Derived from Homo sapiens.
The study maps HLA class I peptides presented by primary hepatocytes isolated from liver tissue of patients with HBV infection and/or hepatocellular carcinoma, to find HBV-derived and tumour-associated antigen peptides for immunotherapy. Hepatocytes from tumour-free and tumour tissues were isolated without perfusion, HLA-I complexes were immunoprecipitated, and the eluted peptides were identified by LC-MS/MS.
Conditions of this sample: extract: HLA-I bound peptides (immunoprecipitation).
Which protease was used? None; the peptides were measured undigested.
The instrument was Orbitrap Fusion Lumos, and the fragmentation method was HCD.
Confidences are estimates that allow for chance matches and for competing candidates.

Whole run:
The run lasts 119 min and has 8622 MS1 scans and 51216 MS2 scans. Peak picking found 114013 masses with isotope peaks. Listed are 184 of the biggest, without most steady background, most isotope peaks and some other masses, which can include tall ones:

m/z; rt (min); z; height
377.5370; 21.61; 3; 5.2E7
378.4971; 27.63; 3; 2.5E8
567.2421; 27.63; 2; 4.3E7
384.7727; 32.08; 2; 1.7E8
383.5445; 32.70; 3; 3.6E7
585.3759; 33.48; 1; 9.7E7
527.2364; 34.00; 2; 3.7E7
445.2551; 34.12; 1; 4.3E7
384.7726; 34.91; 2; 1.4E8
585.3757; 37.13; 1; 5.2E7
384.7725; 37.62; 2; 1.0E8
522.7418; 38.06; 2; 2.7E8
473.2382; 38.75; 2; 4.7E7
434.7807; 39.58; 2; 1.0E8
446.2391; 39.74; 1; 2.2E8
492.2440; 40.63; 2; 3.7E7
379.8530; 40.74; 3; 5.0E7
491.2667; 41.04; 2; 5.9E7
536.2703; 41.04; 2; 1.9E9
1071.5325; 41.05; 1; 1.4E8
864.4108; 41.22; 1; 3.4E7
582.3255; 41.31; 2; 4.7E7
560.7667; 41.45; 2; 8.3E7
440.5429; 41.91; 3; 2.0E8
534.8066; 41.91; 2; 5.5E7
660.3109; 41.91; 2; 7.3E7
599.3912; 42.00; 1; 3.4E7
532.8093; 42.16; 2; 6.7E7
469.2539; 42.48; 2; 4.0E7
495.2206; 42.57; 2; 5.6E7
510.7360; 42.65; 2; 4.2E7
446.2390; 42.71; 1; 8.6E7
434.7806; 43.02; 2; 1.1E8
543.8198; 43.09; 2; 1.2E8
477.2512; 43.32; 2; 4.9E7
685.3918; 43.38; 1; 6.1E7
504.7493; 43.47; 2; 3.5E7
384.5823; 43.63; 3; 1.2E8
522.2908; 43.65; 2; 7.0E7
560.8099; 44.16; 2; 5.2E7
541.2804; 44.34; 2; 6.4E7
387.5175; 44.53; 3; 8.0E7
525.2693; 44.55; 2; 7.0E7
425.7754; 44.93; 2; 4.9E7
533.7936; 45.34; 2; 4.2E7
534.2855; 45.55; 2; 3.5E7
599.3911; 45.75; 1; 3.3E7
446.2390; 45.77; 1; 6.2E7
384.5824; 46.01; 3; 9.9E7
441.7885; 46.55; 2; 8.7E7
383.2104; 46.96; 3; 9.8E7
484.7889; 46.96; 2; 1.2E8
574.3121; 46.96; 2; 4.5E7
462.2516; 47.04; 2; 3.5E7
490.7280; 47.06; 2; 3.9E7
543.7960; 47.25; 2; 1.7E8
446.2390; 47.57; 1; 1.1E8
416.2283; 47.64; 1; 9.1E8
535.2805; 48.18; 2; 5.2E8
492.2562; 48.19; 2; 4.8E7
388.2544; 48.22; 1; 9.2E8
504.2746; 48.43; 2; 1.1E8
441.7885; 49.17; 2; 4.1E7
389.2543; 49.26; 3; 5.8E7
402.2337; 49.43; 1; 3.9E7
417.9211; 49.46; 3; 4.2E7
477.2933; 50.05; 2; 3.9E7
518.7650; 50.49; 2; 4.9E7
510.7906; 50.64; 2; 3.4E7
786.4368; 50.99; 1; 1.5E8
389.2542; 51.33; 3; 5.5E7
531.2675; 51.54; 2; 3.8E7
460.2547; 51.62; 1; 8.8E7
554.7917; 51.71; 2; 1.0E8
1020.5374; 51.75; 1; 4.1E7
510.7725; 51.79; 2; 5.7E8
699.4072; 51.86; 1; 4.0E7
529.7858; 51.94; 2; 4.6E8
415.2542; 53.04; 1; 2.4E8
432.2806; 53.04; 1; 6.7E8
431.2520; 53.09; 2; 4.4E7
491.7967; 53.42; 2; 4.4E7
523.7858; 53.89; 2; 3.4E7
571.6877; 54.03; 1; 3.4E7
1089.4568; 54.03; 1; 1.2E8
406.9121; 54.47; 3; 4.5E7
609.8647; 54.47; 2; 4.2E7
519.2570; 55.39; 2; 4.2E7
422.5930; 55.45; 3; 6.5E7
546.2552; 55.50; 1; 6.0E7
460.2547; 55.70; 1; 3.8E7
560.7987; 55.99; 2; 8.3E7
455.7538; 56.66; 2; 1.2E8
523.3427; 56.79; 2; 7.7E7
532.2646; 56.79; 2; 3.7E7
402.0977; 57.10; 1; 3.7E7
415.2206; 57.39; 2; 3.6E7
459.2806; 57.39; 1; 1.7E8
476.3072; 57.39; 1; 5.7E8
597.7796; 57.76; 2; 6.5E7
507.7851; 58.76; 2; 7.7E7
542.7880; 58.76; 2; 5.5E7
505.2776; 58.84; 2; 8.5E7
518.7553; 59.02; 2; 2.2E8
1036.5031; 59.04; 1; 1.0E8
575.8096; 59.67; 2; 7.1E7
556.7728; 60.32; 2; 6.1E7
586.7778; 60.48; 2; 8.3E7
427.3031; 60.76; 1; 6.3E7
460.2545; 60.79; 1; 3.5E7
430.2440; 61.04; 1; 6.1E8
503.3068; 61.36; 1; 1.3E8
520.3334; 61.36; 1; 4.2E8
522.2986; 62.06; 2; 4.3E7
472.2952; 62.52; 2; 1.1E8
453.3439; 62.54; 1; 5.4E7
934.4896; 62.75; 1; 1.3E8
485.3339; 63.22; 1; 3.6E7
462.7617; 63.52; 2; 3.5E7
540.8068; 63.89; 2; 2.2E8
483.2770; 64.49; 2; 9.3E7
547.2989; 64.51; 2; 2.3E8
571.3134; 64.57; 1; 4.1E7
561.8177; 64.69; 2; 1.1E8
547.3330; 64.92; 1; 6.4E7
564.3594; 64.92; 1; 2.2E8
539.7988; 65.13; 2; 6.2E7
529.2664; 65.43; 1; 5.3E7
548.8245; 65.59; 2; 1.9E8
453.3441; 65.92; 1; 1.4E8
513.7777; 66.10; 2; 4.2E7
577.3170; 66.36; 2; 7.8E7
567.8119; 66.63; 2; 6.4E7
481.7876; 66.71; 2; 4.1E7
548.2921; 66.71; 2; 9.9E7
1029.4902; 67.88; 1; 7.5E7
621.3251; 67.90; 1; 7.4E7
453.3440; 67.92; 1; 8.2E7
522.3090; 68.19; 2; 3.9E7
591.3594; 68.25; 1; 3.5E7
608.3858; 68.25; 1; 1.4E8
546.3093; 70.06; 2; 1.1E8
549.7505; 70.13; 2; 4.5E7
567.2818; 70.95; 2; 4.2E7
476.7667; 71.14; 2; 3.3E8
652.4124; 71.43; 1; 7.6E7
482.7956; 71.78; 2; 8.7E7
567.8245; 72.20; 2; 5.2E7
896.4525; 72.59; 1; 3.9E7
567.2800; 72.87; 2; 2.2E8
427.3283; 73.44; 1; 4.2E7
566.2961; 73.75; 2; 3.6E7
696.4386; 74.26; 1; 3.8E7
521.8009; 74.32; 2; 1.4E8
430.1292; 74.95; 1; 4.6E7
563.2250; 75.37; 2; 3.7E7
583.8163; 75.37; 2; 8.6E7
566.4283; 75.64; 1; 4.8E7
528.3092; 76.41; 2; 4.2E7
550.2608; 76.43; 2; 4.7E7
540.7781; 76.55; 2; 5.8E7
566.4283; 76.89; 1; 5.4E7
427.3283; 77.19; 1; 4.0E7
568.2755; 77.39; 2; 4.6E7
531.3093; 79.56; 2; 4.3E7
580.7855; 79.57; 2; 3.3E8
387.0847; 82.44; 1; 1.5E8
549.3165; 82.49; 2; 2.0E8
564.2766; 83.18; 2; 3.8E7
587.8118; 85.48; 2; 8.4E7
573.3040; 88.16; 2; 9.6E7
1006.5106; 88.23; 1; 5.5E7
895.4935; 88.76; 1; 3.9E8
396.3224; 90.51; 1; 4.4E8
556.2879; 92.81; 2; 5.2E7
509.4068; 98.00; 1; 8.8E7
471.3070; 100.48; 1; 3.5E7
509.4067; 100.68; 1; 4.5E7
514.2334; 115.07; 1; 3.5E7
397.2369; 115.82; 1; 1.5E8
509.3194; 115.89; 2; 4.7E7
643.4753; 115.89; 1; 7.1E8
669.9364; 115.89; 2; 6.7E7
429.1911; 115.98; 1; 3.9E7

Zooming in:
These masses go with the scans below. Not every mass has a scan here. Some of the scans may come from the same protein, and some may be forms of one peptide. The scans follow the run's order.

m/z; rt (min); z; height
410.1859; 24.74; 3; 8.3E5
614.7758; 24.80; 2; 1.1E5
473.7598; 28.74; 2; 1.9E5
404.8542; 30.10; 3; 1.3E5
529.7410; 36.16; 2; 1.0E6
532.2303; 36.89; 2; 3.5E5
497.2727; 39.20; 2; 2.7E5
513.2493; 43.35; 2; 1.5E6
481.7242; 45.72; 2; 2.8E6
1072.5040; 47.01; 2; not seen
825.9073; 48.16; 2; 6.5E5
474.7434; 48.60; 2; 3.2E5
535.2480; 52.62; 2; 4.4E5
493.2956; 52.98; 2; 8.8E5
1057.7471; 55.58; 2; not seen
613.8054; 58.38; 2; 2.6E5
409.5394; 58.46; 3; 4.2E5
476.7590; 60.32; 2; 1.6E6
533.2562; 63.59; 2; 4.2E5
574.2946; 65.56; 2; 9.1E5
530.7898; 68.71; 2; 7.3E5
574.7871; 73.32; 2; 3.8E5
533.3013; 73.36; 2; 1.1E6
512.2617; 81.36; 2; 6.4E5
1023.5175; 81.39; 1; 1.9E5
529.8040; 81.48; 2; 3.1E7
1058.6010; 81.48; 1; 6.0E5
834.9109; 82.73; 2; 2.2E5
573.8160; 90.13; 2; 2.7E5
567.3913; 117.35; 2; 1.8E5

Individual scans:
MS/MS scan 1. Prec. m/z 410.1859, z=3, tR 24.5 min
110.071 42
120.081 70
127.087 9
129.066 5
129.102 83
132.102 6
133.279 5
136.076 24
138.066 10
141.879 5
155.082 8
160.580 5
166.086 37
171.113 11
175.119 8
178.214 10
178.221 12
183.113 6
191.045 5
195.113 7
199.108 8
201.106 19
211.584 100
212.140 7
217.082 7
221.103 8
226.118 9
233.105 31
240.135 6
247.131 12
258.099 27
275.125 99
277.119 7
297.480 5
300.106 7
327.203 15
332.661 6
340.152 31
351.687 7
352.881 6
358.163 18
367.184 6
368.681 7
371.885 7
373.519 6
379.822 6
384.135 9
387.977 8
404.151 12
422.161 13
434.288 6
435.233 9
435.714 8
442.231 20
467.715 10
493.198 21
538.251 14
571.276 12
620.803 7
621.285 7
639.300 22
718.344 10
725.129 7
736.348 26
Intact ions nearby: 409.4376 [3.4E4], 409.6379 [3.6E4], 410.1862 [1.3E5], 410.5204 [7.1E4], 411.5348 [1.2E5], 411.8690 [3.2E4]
Fragment assignments: immonium H = 110.071, immonium F = 120.081, b2^2 = 138.066, y1 = 166.086, internal-PT-28 = 171.113, internal-PT = 199.108, b3^2 = 211.584, a2 = 247.131, b2 = 275.125, y2-18 = 277.119, internal-PTK = 327.203, b3-64 = 358.163, y6^2 = 368.681, b3-18 = 404.151, b3 = 422.161, internal-PTKD = 442.231, b8^2 = 467.715, b4 = 493.198, y4 = 538.251, internal-PTKDE = 571.276, y5-18 = 621.285, y5 = 639.300, y6-18 = 718.344, y6 = 736.348
Sequences that fit:
1. HHM[Oxidation]APTKDEF - very strong, 99%

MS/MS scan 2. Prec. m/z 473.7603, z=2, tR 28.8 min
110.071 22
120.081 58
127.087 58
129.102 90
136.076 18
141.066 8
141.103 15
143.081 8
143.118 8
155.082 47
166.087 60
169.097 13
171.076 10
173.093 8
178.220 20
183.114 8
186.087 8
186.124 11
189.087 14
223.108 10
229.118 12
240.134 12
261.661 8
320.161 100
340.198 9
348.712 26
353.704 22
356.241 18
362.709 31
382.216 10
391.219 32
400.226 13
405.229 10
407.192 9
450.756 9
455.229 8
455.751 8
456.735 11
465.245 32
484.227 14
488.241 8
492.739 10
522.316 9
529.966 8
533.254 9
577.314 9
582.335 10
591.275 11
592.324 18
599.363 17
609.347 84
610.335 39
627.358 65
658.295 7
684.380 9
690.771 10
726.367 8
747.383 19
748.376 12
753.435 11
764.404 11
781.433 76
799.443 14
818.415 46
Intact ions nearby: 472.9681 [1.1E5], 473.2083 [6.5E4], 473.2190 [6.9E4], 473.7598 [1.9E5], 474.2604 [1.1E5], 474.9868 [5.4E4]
Fragment assignments: immonium F = 120.081, internal-PG-28 = 127.087, internal-PG = 155.082, y1 = 166.087, b2-17 = 183.114, y2 = 223.108, b5-18^2 = 261.661, y3 = 320.161, b7-18^2 = 353.704, b3 = 356.241, b7^2 = 362.709, b8-18^2 = 382.216, b8^2 = 391.219, y4 = 407.192, prec-17^2 = 465.245, b5-18 = 522.316, y6 = 591.275, a6 = 599.363, b6-18 = 609.347, b6-17 = 610.335, b6 = 627.358, y7 = 747.383, a8 = 753.435, b8-17 = 764.404, b8 = 781.433, y8 = 818.415
Sequences that fit:
1. KARPSSPGF - very strong, 99%

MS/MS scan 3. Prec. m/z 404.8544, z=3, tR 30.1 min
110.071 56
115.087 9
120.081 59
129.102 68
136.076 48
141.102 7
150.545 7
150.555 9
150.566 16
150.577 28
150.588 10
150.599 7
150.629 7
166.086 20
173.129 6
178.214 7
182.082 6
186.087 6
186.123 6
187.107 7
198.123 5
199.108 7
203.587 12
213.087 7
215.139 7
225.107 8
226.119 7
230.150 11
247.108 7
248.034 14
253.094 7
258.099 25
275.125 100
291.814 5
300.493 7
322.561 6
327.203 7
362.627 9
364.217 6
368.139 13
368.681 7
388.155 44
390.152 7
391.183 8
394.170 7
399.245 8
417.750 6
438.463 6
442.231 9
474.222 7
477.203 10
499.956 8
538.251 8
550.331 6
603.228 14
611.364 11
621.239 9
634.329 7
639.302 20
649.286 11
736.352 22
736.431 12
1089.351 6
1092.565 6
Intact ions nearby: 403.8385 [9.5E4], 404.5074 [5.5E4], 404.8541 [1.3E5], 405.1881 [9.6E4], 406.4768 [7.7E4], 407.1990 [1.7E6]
Compared with scan 1, the neutral mass is about 15.99 Da lighter. The peaks in common include that scan's b2, y1, y4, y5, y6 and y6^2. Shifted by that mass, divided by the ion's charge: scan 1's b3^2 to 203.587, b4 to 477.203.
Fragment assignments: immonium H = 110.071, immonium F = 120.081, y1 = 166.086, b3^2 = 203.587, b2 = 275.125, internal-PTK = 327.203, y6^2 = 368.681, b3-18 = 388.155, internal-PTKD = 442.231, internal-TKDE = 474.222, b4 = 477.203, y4 = 538.251, y5 = 639.302, y6 = 736.352
Sequences that fit:
1. HHMAPTKDEF - very strong, 99%

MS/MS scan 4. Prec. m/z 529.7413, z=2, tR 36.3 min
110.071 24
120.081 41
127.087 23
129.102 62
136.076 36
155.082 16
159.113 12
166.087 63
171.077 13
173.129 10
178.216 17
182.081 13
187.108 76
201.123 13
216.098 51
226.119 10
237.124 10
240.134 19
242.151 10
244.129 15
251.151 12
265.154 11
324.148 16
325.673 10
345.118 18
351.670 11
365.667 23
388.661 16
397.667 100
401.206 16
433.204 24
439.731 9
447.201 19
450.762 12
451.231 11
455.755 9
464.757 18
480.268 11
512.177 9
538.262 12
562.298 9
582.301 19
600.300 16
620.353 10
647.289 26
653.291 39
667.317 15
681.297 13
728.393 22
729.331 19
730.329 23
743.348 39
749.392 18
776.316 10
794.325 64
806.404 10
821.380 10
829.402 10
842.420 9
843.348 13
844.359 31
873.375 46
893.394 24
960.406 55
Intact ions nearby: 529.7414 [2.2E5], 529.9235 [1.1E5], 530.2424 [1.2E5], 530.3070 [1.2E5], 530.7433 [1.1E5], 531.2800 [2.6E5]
Fragment assignments: immonium H = 110.071, immonium F = 120.081, y1 = 166.087, b2 = 251.151, y2 = 265.154, b6^2 = 324.148, b7-18^2 = 388.661, b7^2 = 397.667, b8^2 = 447.201, b6 = 647.289, b7-64 = 730.329, b7-18 = 776.316, b7 = 794.325, b8 = 893.394
Sequences that fit:
1. LHHSGDM[Oxidation]VF - strong, 95%

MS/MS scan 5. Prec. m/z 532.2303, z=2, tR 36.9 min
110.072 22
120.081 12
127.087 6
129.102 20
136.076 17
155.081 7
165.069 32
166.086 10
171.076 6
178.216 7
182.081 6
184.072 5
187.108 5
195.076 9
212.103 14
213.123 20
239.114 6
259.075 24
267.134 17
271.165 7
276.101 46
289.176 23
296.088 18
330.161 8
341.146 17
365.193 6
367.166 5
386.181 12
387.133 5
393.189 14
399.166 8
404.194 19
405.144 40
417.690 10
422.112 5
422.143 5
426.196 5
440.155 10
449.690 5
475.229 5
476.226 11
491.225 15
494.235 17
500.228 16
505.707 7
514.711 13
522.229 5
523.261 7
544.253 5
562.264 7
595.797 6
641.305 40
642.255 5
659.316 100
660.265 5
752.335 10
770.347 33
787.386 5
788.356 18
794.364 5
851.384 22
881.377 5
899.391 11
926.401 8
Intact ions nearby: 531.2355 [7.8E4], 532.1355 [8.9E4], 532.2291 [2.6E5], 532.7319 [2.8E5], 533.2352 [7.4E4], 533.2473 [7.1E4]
Fragment assignments: immonium H = 110.072, immonium F = 120.081, y1 = 166.086, b2-64 = 212.103, internal-HT = 239.114, b2-17 = 259.075, y2 = 267.134, b2 = 276.101, y6^2 = 330.161, b3-64 = 341.146, y3-18 = 386.181, b3-18 = 387.133, internal-PSAH = 393.189, b7^2 = 399.166, y3 = 404.194, b3 = 405.144, b8^2 = 449.690, y4 = 475.229, internal-PSAHT = 494.235, prec-64^2 = 500.228, y5-18 = 544.253, y5 = 562.264, y6-18 = 641.305, b6-18 = 642.255, y6 = 659.316, b6 = 660.265, y7-18 = 770.347, y7 = 788.356, y8-17 = 899.391
Sequences that fit:
1. M[Oxidation]QEPSAHTF - very strong, 99%

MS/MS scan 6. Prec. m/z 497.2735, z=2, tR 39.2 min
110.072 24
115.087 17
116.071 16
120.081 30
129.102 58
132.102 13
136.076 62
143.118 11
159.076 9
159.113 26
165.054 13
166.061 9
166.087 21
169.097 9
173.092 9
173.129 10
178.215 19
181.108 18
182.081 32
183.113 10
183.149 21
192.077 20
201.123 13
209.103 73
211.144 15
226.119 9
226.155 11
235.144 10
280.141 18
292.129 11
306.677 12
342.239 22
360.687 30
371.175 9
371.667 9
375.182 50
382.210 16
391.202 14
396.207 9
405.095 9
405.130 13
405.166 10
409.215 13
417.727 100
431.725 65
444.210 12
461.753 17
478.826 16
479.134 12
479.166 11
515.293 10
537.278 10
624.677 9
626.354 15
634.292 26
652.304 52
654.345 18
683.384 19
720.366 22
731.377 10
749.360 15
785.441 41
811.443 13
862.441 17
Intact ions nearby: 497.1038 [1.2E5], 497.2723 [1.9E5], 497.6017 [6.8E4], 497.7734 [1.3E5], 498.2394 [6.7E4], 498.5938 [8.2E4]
Fragment assignments: immonium H = 110.072, y1 = 132.102, a2 = 181.108, b2 = 209.103, b3 = 280.141, y3 = 342.239, b7^2 = 375.182, b8^2 = 431.725, internal-AKED = 444.210, y8^2 = 461.753, b5 = 537.278, b6-18 = 634.292, b6 = 652.304, b7 = 749.360, y7 = 785.441, b8 = 862.441
Sequences that fit:
1. AHAKEDPLL - very strong, 99%

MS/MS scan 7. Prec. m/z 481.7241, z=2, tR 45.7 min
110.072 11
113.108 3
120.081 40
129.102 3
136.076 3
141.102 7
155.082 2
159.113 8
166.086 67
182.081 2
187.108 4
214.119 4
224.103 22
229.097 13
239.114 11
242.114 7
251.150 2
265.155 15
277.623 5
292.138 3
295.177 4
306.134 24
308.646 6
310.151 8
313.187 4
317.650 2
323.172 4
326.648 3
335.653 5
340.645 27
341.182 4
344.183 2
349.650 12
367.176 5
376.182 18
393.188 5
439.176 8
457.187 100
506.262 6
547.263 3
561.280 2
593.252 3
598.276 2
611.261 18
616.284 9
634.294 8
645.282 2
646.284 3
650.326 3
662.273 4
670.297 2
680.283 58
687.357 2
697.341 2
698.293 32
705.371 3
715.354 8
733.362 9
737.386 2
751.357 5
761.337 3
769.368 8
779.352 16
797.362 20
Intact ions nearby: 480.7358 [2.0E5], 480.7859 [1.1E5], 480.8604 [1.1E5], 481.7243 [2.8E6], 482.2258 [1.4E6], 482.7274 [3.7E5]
Fragment assignments: immonium H = 110.072, immonium F = 120.081, internal-PG = 155.082, internal-SV-28 = 159.113, y1 = 166.086, internal-SV = 187.108, internal-PGS-18 = 224.103, b4^2 = 229.097, b2 = 239.114, internal-PGS = 242.114, y2 = 265.155, b5^2 = 277.623, b3-18 = 292.138, b6^2 = 306.134, b3 = 310.151, b7-18^2 = 340.645, internal-PGSV = 341.182, b7^2 = 349.650, b4-64 = 393.188, b4-18 = 439.176, b4 = 457.187, y5 = 506.262, b6-64 = 547.263, b6-18 = 593.252, b6 = 611.261, b7-64 = 634.294, a7 = 670.297, b7-18 = 680.283, b7 = 698.293, b8-64 = 733.362, a8 = 769.368, b8-18 = 779.352, b8 = 797.362
Sequences that fit:
1. HTAM[Oxidation]PGSVF - very strong, 99%

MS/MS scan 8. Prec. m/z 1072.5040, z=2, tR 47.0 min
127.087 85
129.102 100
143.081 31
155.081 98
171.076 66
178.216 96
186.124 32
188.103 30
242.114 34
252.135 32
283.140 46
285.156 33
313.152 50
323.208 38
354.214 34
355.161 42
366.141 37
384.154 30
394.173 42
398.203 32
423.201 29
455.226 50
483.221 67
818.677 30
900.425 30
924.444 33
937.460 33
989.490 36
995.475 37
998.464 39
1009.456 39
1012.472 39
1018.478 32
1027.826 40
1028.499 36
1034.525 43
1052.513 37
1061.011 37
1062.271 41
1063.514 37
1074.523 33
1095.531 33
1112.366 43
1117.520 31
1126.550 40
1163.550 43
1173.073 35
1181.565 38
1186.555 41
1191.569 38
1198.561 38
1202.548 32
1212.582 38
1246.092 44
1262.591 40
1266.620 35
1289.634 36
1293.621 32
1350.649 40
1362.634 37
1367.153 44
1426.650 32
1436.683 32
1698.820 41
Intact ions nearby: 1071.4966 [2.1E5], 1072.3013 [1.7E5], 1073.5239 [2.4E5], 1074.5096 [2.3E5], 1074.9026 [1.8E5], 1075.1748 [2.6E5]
Fragment assignments: -
Sequences that fit: no peptide assigned

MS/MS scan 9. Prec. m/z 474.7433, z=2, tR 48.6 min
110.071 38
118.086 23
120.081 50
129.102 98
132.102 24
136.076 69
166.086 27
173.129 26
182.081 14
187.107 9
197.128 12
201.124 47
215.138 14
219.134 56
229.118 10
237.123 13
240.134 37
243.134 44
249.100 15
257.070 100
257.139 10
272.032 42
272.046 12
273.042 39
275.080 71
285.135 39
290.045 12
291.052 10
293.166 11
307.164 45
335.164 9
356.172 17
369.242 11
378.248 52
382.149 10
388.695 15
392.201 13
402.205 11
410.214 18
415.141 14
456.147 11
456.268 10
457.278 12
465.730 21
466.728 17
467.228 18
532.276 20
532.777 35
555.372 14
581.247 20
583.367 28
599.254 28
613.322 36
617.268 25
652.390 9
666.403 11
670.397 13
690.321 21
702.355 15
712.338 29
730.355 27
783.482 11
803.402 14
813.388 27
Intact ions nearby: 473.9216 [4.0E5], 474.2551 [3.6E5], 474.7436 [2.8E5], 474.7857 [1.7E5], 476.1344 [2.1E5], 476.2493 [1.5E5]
Fragment assignments: immonium H = 110.071, y1 = 118.086, immonium F = 120.081, y2-18 = 201.124, y2 = 219.134, a2 = 257.139, b2 = 285.135, b3 = 356.172, y8-18^2 = 392.201, b6-18 = 599.254, b6 = 617.268, a7 = 702.355, b7-18 = 712.338, b7 = 730.355, b8-18 = 813.388
Sequences that fit:
1. FHASSSLTV - very strong, 99%

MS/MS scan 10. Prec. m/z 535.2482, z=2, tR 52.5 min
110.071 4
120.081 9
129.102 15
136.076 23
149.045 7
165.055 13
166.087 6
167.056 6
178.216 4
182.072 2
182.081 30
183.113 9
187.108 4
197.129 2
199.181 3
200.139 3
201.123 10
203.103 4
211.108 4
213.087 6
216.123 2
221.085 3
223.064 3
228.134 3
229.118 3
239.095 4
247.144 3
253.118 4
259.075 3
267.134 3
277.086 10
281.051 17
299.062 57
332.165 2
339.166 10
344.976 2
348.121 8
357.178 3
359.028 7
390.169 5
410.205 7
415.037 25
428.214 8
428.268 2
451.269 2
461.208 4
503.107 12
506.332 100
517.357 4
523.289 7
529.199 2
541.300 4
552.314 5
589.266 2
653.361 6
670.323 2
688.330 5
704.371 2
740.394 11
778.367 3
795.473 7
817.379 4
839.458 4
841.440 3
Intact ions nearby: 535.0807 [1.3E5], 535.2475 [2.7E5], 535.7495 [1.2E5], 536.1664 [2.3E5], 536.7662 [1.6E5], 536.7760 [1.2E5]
Fragment assignments: immonium Y = 136.076, y1 = 182.081, a2 = 201.123, b2-18 = 211.108, b2 = 229.118, y2 = 253.118, internal-AIM[Oxidation] = 332.165, b3-18 = 339.166, internal-M[Oxidation]EA = 348.121, b3 = 357.178, internal-IM[Oxidation]E = 390.169, b4-18 = 410.205, b4 = 428.214, internal-AIM[Oxidation]E = 461.208, b5-18 = 523.289, y4 = 529.199, b5 = 541.300, b6-18 = 670.323, b6 = 688.330, b7 = 817.379
Sequences that fit:
1. EVQAIM[Oxidation]EAY - very strong, 99%

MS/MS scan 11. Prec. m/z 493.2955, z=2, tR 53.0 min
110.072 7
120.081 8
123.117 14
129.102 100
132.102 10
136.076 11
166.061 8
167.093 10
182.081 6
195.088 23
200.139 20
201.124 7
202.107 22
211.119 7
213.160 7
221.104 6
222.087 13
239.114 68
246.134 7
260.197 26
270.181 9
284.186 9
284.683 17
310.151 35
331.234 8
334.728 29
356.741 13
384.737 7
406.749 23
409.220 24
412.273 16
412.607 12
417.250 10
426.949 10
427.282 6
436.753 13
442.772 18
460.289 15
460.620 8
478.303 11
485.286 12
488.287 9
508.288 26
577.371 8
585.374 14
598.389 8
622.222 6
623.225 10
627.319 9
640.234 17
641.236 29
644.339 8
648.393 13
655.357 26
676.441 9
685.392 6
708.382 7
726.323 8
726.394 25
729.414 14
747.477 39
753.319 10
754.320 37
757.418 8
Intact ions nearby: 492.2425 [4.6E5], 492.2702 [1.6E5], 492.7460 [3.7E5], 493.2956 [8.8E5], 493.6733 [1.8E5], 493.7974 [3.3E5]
Fragment assignments: immonium H = 110.072, immonium F = 120.081, y1 = 132.102, a2 = 211.119, b2-18 = 221.104, b2 = 239.114, y2 = 260.197, internal-AVV = 270.181, b3 = 310.151, y3 = 331.234, b4 = 409.220, internal-AVVF = 417.250, y8^2 = 442.772, y4-18 = 460.289, y4 = 478.303, b5 = 508.288, y5 = 577.371, b6 = 655.357, y6 = 676.441, b7-18 = 708.382, b7 = 726.394, y7 = 747.477
Sequences that fit:
1. THAVVFAKL - very strong, 99%

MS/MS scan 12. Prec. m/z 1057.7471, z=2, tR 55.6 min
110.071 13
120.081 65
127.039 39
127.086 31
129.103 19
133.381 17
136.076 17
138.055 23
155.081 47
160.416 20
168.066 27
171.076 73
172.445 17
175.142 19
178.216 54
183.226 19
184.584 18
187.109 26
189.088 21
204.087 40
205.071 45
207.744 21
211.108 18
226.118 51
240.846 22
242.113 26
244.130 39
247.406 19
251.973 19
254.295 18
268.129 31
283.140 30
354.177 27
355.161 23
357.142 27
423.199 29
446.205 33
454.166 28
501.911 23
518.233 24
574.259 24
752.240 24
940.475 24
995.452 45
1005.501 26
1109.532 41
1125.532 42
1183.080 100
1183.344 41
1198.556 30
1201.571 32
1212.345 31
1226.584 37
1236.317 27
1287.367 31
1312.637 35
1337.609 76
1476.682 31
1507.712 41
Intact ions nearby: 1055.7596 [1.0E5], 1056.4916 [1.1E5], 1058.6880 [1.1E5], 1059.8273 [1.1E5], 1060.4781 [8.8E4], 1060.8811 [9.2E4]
Fragment assignments: -
Sequences that fit: no peptide assigned

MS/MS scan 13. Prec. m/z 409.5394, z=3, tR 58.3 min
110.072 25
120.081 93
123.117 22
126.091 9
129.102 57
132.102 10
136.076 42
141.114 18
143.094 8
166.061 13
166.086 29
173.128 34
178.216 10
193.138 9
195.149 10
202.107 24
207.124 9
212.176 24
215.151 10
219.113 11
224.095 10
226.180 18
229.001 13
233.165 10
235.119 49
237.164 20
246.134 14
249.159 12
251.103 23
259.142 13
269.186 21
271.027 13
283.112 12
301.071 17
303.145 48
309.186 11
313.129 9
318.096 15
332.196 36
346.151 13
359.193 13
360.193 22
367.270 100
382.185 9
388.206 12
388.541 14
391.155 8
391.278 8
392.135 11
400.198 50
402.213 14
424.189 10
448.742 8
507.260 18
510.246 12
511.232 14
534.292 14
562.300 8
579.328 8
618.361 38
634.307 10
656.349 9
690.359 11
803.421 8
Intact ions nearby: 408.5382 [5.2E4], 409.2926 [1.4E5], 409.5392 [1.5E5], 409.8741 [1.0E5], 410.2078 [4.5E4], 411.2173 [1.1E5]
Fragment assignments: immonium H = 110.072, immonium F = 120.081, immonium Y = 136.076, y1 = 166.086, a2 = 283.112, y2 = 303.145, b3-64 = 360.193, y3-18 = 382.185, prec-64^3 = 388.206, prec-64^3 isotope = 388.541, y3 = 400.198, y6^2 = 402.213, b3 = 424.189, b4-64 = 507.260, y4-18 = 510.246, y4-17 = 511.232, y5 = 656.349, y6 = 803.421
Sequences that fit:
1. M[Oxidation]YIFKQPHF - very strong, 99%

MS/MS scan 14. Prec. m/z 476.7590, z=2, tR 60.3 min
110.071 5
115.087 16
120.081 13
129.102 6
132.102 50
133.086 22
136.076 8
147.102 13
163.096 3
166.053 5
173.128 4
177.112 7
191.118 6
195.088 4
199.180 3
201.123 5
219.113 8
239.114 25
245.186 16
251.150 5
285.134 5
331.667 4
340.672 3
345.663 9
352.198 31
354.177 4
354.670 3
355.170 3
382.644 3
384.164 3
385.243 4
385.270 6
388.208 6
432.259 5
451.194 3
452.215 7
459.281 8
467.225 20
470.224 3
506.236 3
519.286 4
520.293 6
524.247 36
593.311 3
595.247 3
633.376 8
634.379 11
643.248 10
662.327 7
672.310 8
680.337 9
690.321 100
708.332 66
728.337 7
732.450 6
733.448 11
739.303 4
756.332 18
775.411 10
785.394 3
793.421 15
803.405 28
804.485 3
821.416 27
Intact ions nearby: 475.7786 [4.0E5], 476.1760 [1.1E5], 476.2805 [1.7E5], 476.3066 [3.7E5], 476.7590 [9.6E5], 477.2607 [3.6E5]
Fragment assignments: immonium H = 110.071, y1 = 132.102, internal-SL-28 = 173.128, internal-SL = 201.123, b2 = 239.114, y2 = 245.186, internal-HI = 251.150, b7-18^2 = 345.663, b3 = 352.198, b7^2 = 354.670, b4 = 467.225, b5-18 = 506.236, b5 = 524.247, a7 = 680.337, b7-18 = 690.321, b7 = 708.332, a8 = 793.421, b8-18 = 803.405, b8 = 821.416
Sequences that fit:
1. THIDGPSLL - very strong, 99%

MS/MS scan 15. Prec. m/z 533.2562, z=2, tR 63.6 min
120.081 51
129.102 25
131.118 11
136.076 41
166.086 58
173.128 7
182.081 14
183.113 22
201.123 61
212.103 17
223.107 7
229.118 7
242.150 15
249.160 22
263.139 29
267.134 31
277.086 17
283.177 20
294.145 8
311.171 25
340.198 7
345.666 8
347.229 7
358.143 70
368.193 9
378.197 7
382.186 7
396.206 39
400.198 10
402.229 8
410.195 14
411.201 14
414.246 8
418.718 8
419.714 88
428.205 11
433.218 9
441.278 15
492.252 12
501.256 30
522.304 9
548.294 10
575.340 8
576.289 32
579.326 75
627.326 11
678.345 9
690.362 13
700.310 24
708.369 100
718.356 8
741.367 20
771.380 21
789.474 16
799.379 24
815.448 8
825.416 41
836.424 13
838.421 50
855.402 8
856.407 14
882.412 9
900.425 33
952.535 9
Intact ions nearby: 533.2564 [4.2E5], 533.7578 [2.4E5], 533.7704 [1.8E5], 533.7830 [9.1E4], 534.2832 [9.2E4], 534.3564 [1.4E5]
Fragment assignments: immonium F = 120.081, y1 = 166.086, a2 = 183.113, y2 = 267.134, b3-64 = 294.145, b3 = 358.143, y7-64^2 = 396.206, internal-GRVT = 414.246, y7^2 = 428.205, prec-64^2 = 501.256, y4 = 522.304, y5 = 579.326, y6-18 = 690.362, b6 = 700.310, y6 = 708.369, a7 = 771.380, b7 = 799.379, b8-64 = 836.424, y7 = 855.402, b8-18 = 882.412, b8 = 900.425
Sequences that fit:
1. [Gln->pyro-Glu]-QVM[Oxidation]EGRVTF - very strong, 99%

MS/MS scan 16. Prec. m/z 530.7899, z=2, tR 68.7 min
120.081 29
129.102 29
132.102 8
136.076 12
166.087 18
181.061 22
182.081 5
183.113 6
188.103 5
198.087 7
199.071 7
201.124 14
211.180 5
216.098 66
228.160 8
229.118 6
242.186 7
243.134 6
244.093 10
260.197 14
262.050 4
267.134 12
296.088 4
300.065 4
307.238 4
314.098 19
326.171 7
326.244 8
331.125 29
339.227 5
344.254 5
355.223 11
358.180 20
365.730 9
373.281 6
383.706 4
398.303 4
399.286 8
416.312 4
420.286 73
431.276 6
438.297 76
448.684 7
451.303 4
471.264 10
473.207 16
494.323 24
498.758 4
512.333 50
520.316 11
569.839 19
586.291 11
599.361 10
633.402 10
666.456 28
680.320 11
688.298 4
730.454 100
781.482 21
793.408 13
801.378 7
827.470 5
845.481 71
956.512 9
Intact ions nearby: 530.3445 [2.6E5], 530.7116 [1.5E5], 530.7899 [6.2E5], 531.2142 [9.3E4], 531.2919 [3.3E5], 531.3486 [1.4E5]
Fragment assignments: y1 = 132.102, a2 = 188.103, b2-18 = 198.087, b2-17 = 199.071, b2 = 216.098, y2-18 = 242.186, y2 = 260.197, b3-17 = 314.098, internal-DPL = 326.171, b3 = 331.125, internal-PLM[Oxidation] = 358.180, y6^2 = 365.730, y3 = 373.281, internal-PLM[Oxidation]I = 471.264, internal-DPLM[Oxidation] = 473.207, y4 = 520.316, internal-PLM[Oxidation]IK = 599.361, y5 = 633.402, y6-64 = 666.456, b6 = 688.298, y6 = 730.454, y7-64 = 781.482, b7 = 801.378, y7-18 = 827.470, y7 = 845.481, y8-17 = 956.512
Sequences that fit:
1. SQDPLM[Oxidation]IKI - very strong, 99%

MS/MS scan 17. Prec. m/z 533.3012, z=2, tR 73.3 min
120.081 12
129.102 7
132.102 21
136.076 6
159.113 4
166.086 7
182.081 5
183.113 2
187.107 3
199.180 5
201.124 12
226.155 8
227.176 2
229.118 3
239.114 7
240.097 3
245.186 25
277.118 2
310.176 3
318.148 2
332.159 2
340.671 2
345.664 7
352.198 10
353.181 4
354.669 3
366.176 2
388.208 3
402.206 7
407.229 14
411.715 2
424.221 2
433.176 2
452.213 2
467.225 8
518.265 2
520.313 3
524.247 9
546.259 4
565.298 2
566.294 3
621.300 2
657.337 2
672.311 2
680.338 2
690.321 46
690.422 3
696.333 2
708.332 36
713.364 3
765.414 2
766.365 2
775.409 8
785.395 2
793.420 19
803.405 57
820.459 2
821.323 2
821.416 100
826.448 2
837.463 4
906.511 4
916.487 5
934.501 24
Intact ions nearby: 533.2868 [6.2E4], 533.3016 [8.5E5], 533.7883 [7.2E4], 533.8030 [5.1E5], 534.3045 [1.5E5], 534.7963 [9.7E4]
Relative to scan 14, this peptide measures about 113.08 Da heavier. Recurring here: that scan's b3, b4, b5, b7, b7^2, b8, y1 and y2.
Fragment assignments: y1 = 132.102, internal-SL-18 = 183.113, internal-SL = 201.124, y2-18 = 227.176, internal-ID = 229.118, b2 = 239.114, y2 = 245.186, b7-18^2 = 345.664, b3 = 352.198, b7^2 = 354.669, internal-HID = 366.176, b8-18^2 = 402.206, b4 = 467.225, b5 = 524.247, b6 = 621.300, a7 = 680.338, b7-18 = 690.321, b7 = 708.332, a8 = 793.420, b8-18 = 803.405, b8 = 821.416, b9-18 = 916.487, b9 = 934.501
Sequences that fit:
1. THIDGPSLLI - very strong, 99%

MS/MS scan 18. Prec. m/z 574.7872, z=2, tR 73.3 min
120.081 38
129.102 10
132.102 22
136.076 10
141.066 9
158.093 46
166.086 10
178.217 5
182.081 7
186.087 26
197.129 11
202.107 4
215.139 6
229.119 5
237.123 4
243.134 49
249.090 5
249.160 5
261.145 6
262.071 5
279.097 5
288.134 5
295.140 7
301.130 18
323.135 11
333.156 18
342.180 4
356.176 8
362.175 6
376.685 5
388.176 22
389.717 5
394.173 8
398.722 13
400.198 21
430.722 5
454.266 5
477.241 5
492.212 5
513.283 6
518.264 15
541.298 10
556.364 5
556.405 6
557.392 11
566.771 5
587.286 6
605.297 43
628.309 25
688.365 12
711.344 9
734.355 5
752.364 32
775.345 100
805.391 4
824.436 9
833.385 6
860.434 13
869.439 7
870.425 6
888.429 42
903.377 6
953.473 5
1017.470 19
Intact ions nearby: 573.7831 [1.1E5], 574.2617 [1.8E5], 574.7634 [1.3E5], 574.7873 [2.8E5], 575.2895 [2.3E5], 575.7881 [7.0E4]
Fragment assignments: y1 = 132.102, immonium Y = 136.076, y2-18 = 243.134, y2 = 261.145, b2 = 301.130, b6^2 = 388.176, b3 = 400.198, b4 = 513.283, b5 = 628.309, b6-64 = 711.344, b6 = 775.345, b7-64 = 824.436, a7 = 860.434, b7-18 = 870.425, b7 = 888.429, b8-64 = 953.473, b8 = 1017.470
Sequences that fit:
1. YHVLDM[Oxidation]IEL - very strong, 99%

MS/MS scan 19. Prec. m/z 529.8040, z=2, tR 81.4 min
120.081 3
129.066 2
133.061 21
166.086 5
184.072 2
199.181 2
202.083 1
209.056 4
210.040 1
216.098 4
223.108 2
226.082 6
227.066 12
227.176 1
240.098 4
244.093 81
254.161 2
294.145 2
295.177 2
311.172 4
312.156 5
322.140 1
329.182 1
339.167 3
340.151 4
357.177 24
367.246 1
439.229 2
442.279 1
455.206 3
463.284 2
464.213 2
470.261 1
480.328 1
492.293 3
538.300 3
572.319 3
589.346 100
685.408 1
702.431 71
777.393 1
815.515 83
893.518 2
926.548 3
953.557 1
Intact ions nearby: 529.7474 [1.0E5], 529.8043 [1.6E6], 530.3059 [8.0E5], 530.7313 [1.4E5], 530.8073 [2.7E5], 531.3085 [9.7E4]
Fragment assignments: immonium F = 120.081, y1 = 166.086, internal-IL-28 = 199.181, a2 = 216.098, y2 = 223.108, b2-18 = 226.082, b2-17 = 227.066, internal-IL = 227.176, b2 = 244.093, internal-PR = 254.161, y5^2 = 295.177, a3 = 329.182, b3-18 = 339.167, b3-17 = 340.151, b3 = 357.177, internal-LPR = 367.246, b4 = 470.261, internal-ILPR = 480.328, y4 = 492.293, y5-17 = 572.319, y5 = 589.346, y6-17 = 685.408, y6 = 702.431, y7 = 815.515, b8 = 893.518, y8-17 = 926.548
Sequences that fit:
1. DQILPRLGF - very strong, 99%

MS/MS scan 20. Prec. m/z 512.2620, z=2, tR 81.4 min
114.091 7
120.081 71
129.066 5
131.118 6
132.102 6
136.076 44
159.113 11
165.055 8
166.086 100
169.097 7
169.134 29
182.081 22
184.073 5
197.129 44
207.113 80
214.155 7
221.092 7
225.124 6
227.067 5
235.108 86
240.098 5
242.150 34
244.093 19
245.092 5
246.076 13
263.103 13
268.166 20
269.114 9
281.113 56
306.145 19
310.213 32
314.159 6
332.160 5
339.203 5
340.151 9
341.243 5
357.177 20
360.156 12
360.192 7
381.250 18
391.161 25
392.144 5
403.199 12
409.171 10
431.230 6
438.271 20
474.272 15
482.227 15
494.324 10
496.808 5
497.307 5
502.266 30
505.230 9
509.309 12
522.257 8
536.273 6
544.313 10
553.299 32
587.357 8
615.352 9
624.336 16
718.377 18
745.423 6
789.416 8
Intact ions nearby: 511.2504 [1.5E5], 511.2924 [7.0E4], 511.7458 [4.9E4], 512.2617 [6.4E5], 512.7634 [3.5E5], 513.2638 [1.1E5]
Fragment assignments: immonium F = 120.081, immonium Y = 136.076, y1 = 166.086, internal-AP = 169.097, internal-PV-28 = 169.134, internal-PV = 197.129, a2 = 207.113, internal-LQ-28 = 214.155, b2 = 235.108, internal-LQ = 242.150, internal-QD = 244.093, y2-18 = 263.103, internal-APV = 268.166, y2 = 281.113, b3 = 306.145, internal-PVL = 310.213, internal-YAP = 332.160, internal-LQD = 357.177, internal-APVL = 381.250, y3-18 = 391.161, y3-17 = 392.144, b4 = 403.199, y3 = 409.171, internal-YAPV = 431.230, internal-PVLQ = 438.271, a5 = 474.272, b5 = 502.266, y4-17 = 505.230, y4 = 522.257, internal-PVLQD = 553.299, a6 = 587.357, b6 = 615.352, y6 = 718.377, y7 = 789.416
Sequences that fit:
1. AYAPVLQDF - very strong, 99%

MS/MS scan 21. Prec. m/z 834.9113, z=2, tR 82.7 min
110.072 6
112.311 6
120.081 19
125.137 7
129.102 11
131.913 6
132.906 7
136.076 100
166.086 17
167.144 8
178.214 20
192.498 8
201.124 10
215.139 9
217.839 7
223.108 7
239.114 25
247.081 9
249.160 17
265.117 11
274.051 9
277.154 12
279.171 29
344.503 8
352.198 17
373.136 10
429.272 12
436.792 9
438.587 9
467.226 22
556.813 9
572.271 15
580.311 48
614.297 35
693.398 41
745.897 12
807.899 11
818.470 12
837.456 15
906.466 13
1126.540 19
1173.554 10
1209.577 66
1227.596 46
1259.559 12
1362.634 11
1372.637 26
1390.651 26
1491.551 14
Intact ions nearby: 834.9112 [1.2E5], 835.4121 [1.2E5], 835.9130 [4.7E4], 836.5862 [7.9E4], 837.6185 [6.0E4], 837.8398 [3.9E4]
Fragment assignments: immonium H = 110.072, immonium F = 120.081, immonium Y = 136.076, y1 = 166.086, b2 = 239.114, internal-YL-28 = 249.160, internal-TY = 265.117, internal-YL = 277.154, y2 = 279.171, b3 = 352.198, b4 = 467.226, b5 = 580.311, b12^2 = 614.297, b6 = 693.398, b8 = 837.456, b9-18 = 906.466, b11 = 1126.540, b12-18 = 1209.577, b12 = 1227.596, b13-18 = 1372.637, b13 = 1390.651
Sequences that fit:
1. THIDIIGSSSDTYLF - very strong, 99%

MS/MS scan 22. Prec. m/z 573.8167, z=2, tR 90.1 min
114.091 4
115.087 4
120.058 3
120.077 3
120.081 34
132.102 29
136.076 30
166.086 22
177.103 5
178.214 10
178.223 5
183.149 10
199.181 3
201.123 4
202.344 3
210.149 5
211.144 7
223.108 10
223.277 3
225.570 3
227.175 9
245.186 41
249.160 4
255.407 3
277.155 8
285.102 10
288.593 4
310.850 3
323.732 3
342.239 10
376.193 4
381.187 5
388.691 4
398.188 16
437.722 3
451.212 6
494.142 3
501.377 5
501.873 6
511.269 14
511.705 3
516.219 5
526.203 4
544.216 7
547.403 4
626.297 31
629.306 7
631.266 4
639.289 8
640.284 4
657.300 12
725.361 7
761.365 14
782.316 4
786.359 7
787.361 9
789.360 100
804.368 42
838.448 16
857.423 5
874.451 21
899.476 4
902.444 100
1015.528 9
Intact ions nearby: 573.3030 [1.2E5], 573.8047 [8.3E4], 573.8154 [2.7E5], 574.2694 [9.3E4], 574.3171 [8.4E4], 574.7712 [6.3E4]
Fragment assignments: y1-18 = 114.091, y1 = 132.102, immonium Y = 136.076, y2-18 = 227.175, y2 = 245.186, internal-YL-28 = 249.160, internal-YL = 277.155, b2 = 285.102, b3 = 398.188, b4 = 511.269, b5 = 626.297, b6-64 = 725.361, a6 = 761.365, b6 = 789.360, b7-64 = 838.448, a7 = 874.451, b7 = 902.444, b8 = 1015.528
Sequences that fit:
1. M[Oxidation]HLIDYLLL - very strong, 99%

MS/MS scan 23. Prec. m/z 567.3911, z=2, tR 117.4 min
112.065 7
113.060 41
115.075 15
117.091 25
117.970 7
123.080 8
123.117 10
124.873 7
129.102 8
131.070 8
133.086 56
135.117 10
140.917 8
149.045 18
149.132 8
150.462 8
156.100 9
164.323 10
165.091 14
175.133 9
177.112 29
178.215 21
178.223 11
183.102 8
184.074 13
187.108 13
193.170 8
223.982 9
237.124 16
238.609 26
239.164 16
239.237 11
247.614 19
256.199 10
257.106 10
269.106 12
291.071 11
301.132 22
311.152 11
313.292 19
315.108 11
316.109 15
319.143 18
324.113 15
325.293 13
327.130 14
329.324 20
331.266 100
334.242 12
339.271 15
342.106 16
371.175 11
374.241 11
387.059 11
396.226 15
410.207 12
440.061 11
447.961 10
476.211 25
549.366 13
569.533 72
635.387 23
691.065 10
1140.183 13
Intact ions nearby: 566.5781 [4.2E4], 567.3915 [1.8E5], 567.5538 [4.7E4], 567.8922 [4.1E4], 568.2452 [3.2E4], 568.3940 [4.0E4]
Fragment assignments: -
Sequences that fit: unidentified

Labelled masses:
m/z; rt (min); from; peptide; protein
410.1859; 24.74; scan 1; HHM[Oxidation]APTKDEF; F8
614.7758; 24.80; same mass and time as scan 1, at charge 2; HHM[Oxidation]APTKDEF; F8
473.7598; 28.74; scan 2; KARPSSPGF; FCGRT
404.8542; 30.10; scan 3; HHMAPTKDEF; F8
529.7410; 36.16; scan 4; LHHSGDM[Oxidation]VF; F8
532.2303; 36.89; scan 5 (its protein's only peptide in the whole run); M[Oxidation]QEPSAHTF; RGS19 (rests on one peptide)
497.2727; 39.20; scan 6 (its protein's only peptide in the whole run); AHAKEDPLL; GNG2 (rests on one peptide)
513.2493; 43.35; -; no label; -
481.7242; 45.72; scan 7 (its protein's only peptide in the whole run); HTAM[Oxidation]PGSVF; CMKLR1 (rests on one peptide)
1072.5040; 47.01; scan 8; no label; -
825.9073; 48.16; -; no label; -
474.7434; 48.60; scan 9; FHASSSLTV; FCGRT
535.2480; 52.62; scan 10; EVQAIM[Oxidation]EAY; CDO1
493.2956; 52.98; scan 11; THAVVFAKL; ACOX3
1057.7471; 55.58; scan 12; no label; -
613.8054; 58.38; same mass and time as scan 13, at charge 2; M[Oxidation]YIFKQPHF; PHYHD1
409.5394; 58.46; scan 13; M[Oxidation]YIFKQPHF; PHYHD1
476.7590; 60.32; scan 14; THIDGPSLL; F8
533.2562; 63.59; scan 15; [Gln->pyro-Glu]-QVM[Oxidation]EGRVTF; GGA2
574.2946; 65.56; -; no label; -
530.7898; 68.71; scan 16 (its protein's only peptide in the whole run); SQDPLM[Oxidation]IKI; PROZ (rests on one peptide)
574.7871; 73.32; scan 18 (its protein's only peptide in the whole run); YHVLDM[Oxidation]IEL; RPF2 (rests on one peptide)
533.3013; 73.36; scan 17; THIDGPSLLI; F8
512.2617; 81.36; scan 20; AYAPVLQDF; F8
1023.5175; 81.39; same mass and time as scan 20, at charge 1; AYAPVLQDF; F8
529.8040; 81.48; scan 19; DQILPRLGF; SERPINA4
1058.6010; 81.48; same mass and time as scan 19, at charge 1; DQILPRLGF; SERPINA4
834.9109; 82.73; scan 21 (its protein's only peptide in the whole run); THIDIIGSSSDTYLF; RBM43 (rests on one peptide)
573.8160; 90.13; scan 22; M[Oxidation]HLIDYLLL; SERPINA4
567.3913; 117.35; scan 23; no label; -

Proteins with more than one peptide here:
- Scans 1, 3, 4, 14, 17 and 20: 5 peptides of Coagulation factor VIII (F8, P00451). These scans cover residues 860-868, 1032-1041, 1262-1270 and 1840-1849 of its 2351 residues.
- Scans 2 and 9: 2 peptides of IgG receptor FcRn large subunit p51 (FCGRT, P55899). These scans cover residues 208-216 and 257-265 of its 365 residues.
- Scans 19 and 22: 2 peptides of Kallistatin (SERPINA4, P29622). These scans cover residues 1-9 and 330-338 of its 427 residues.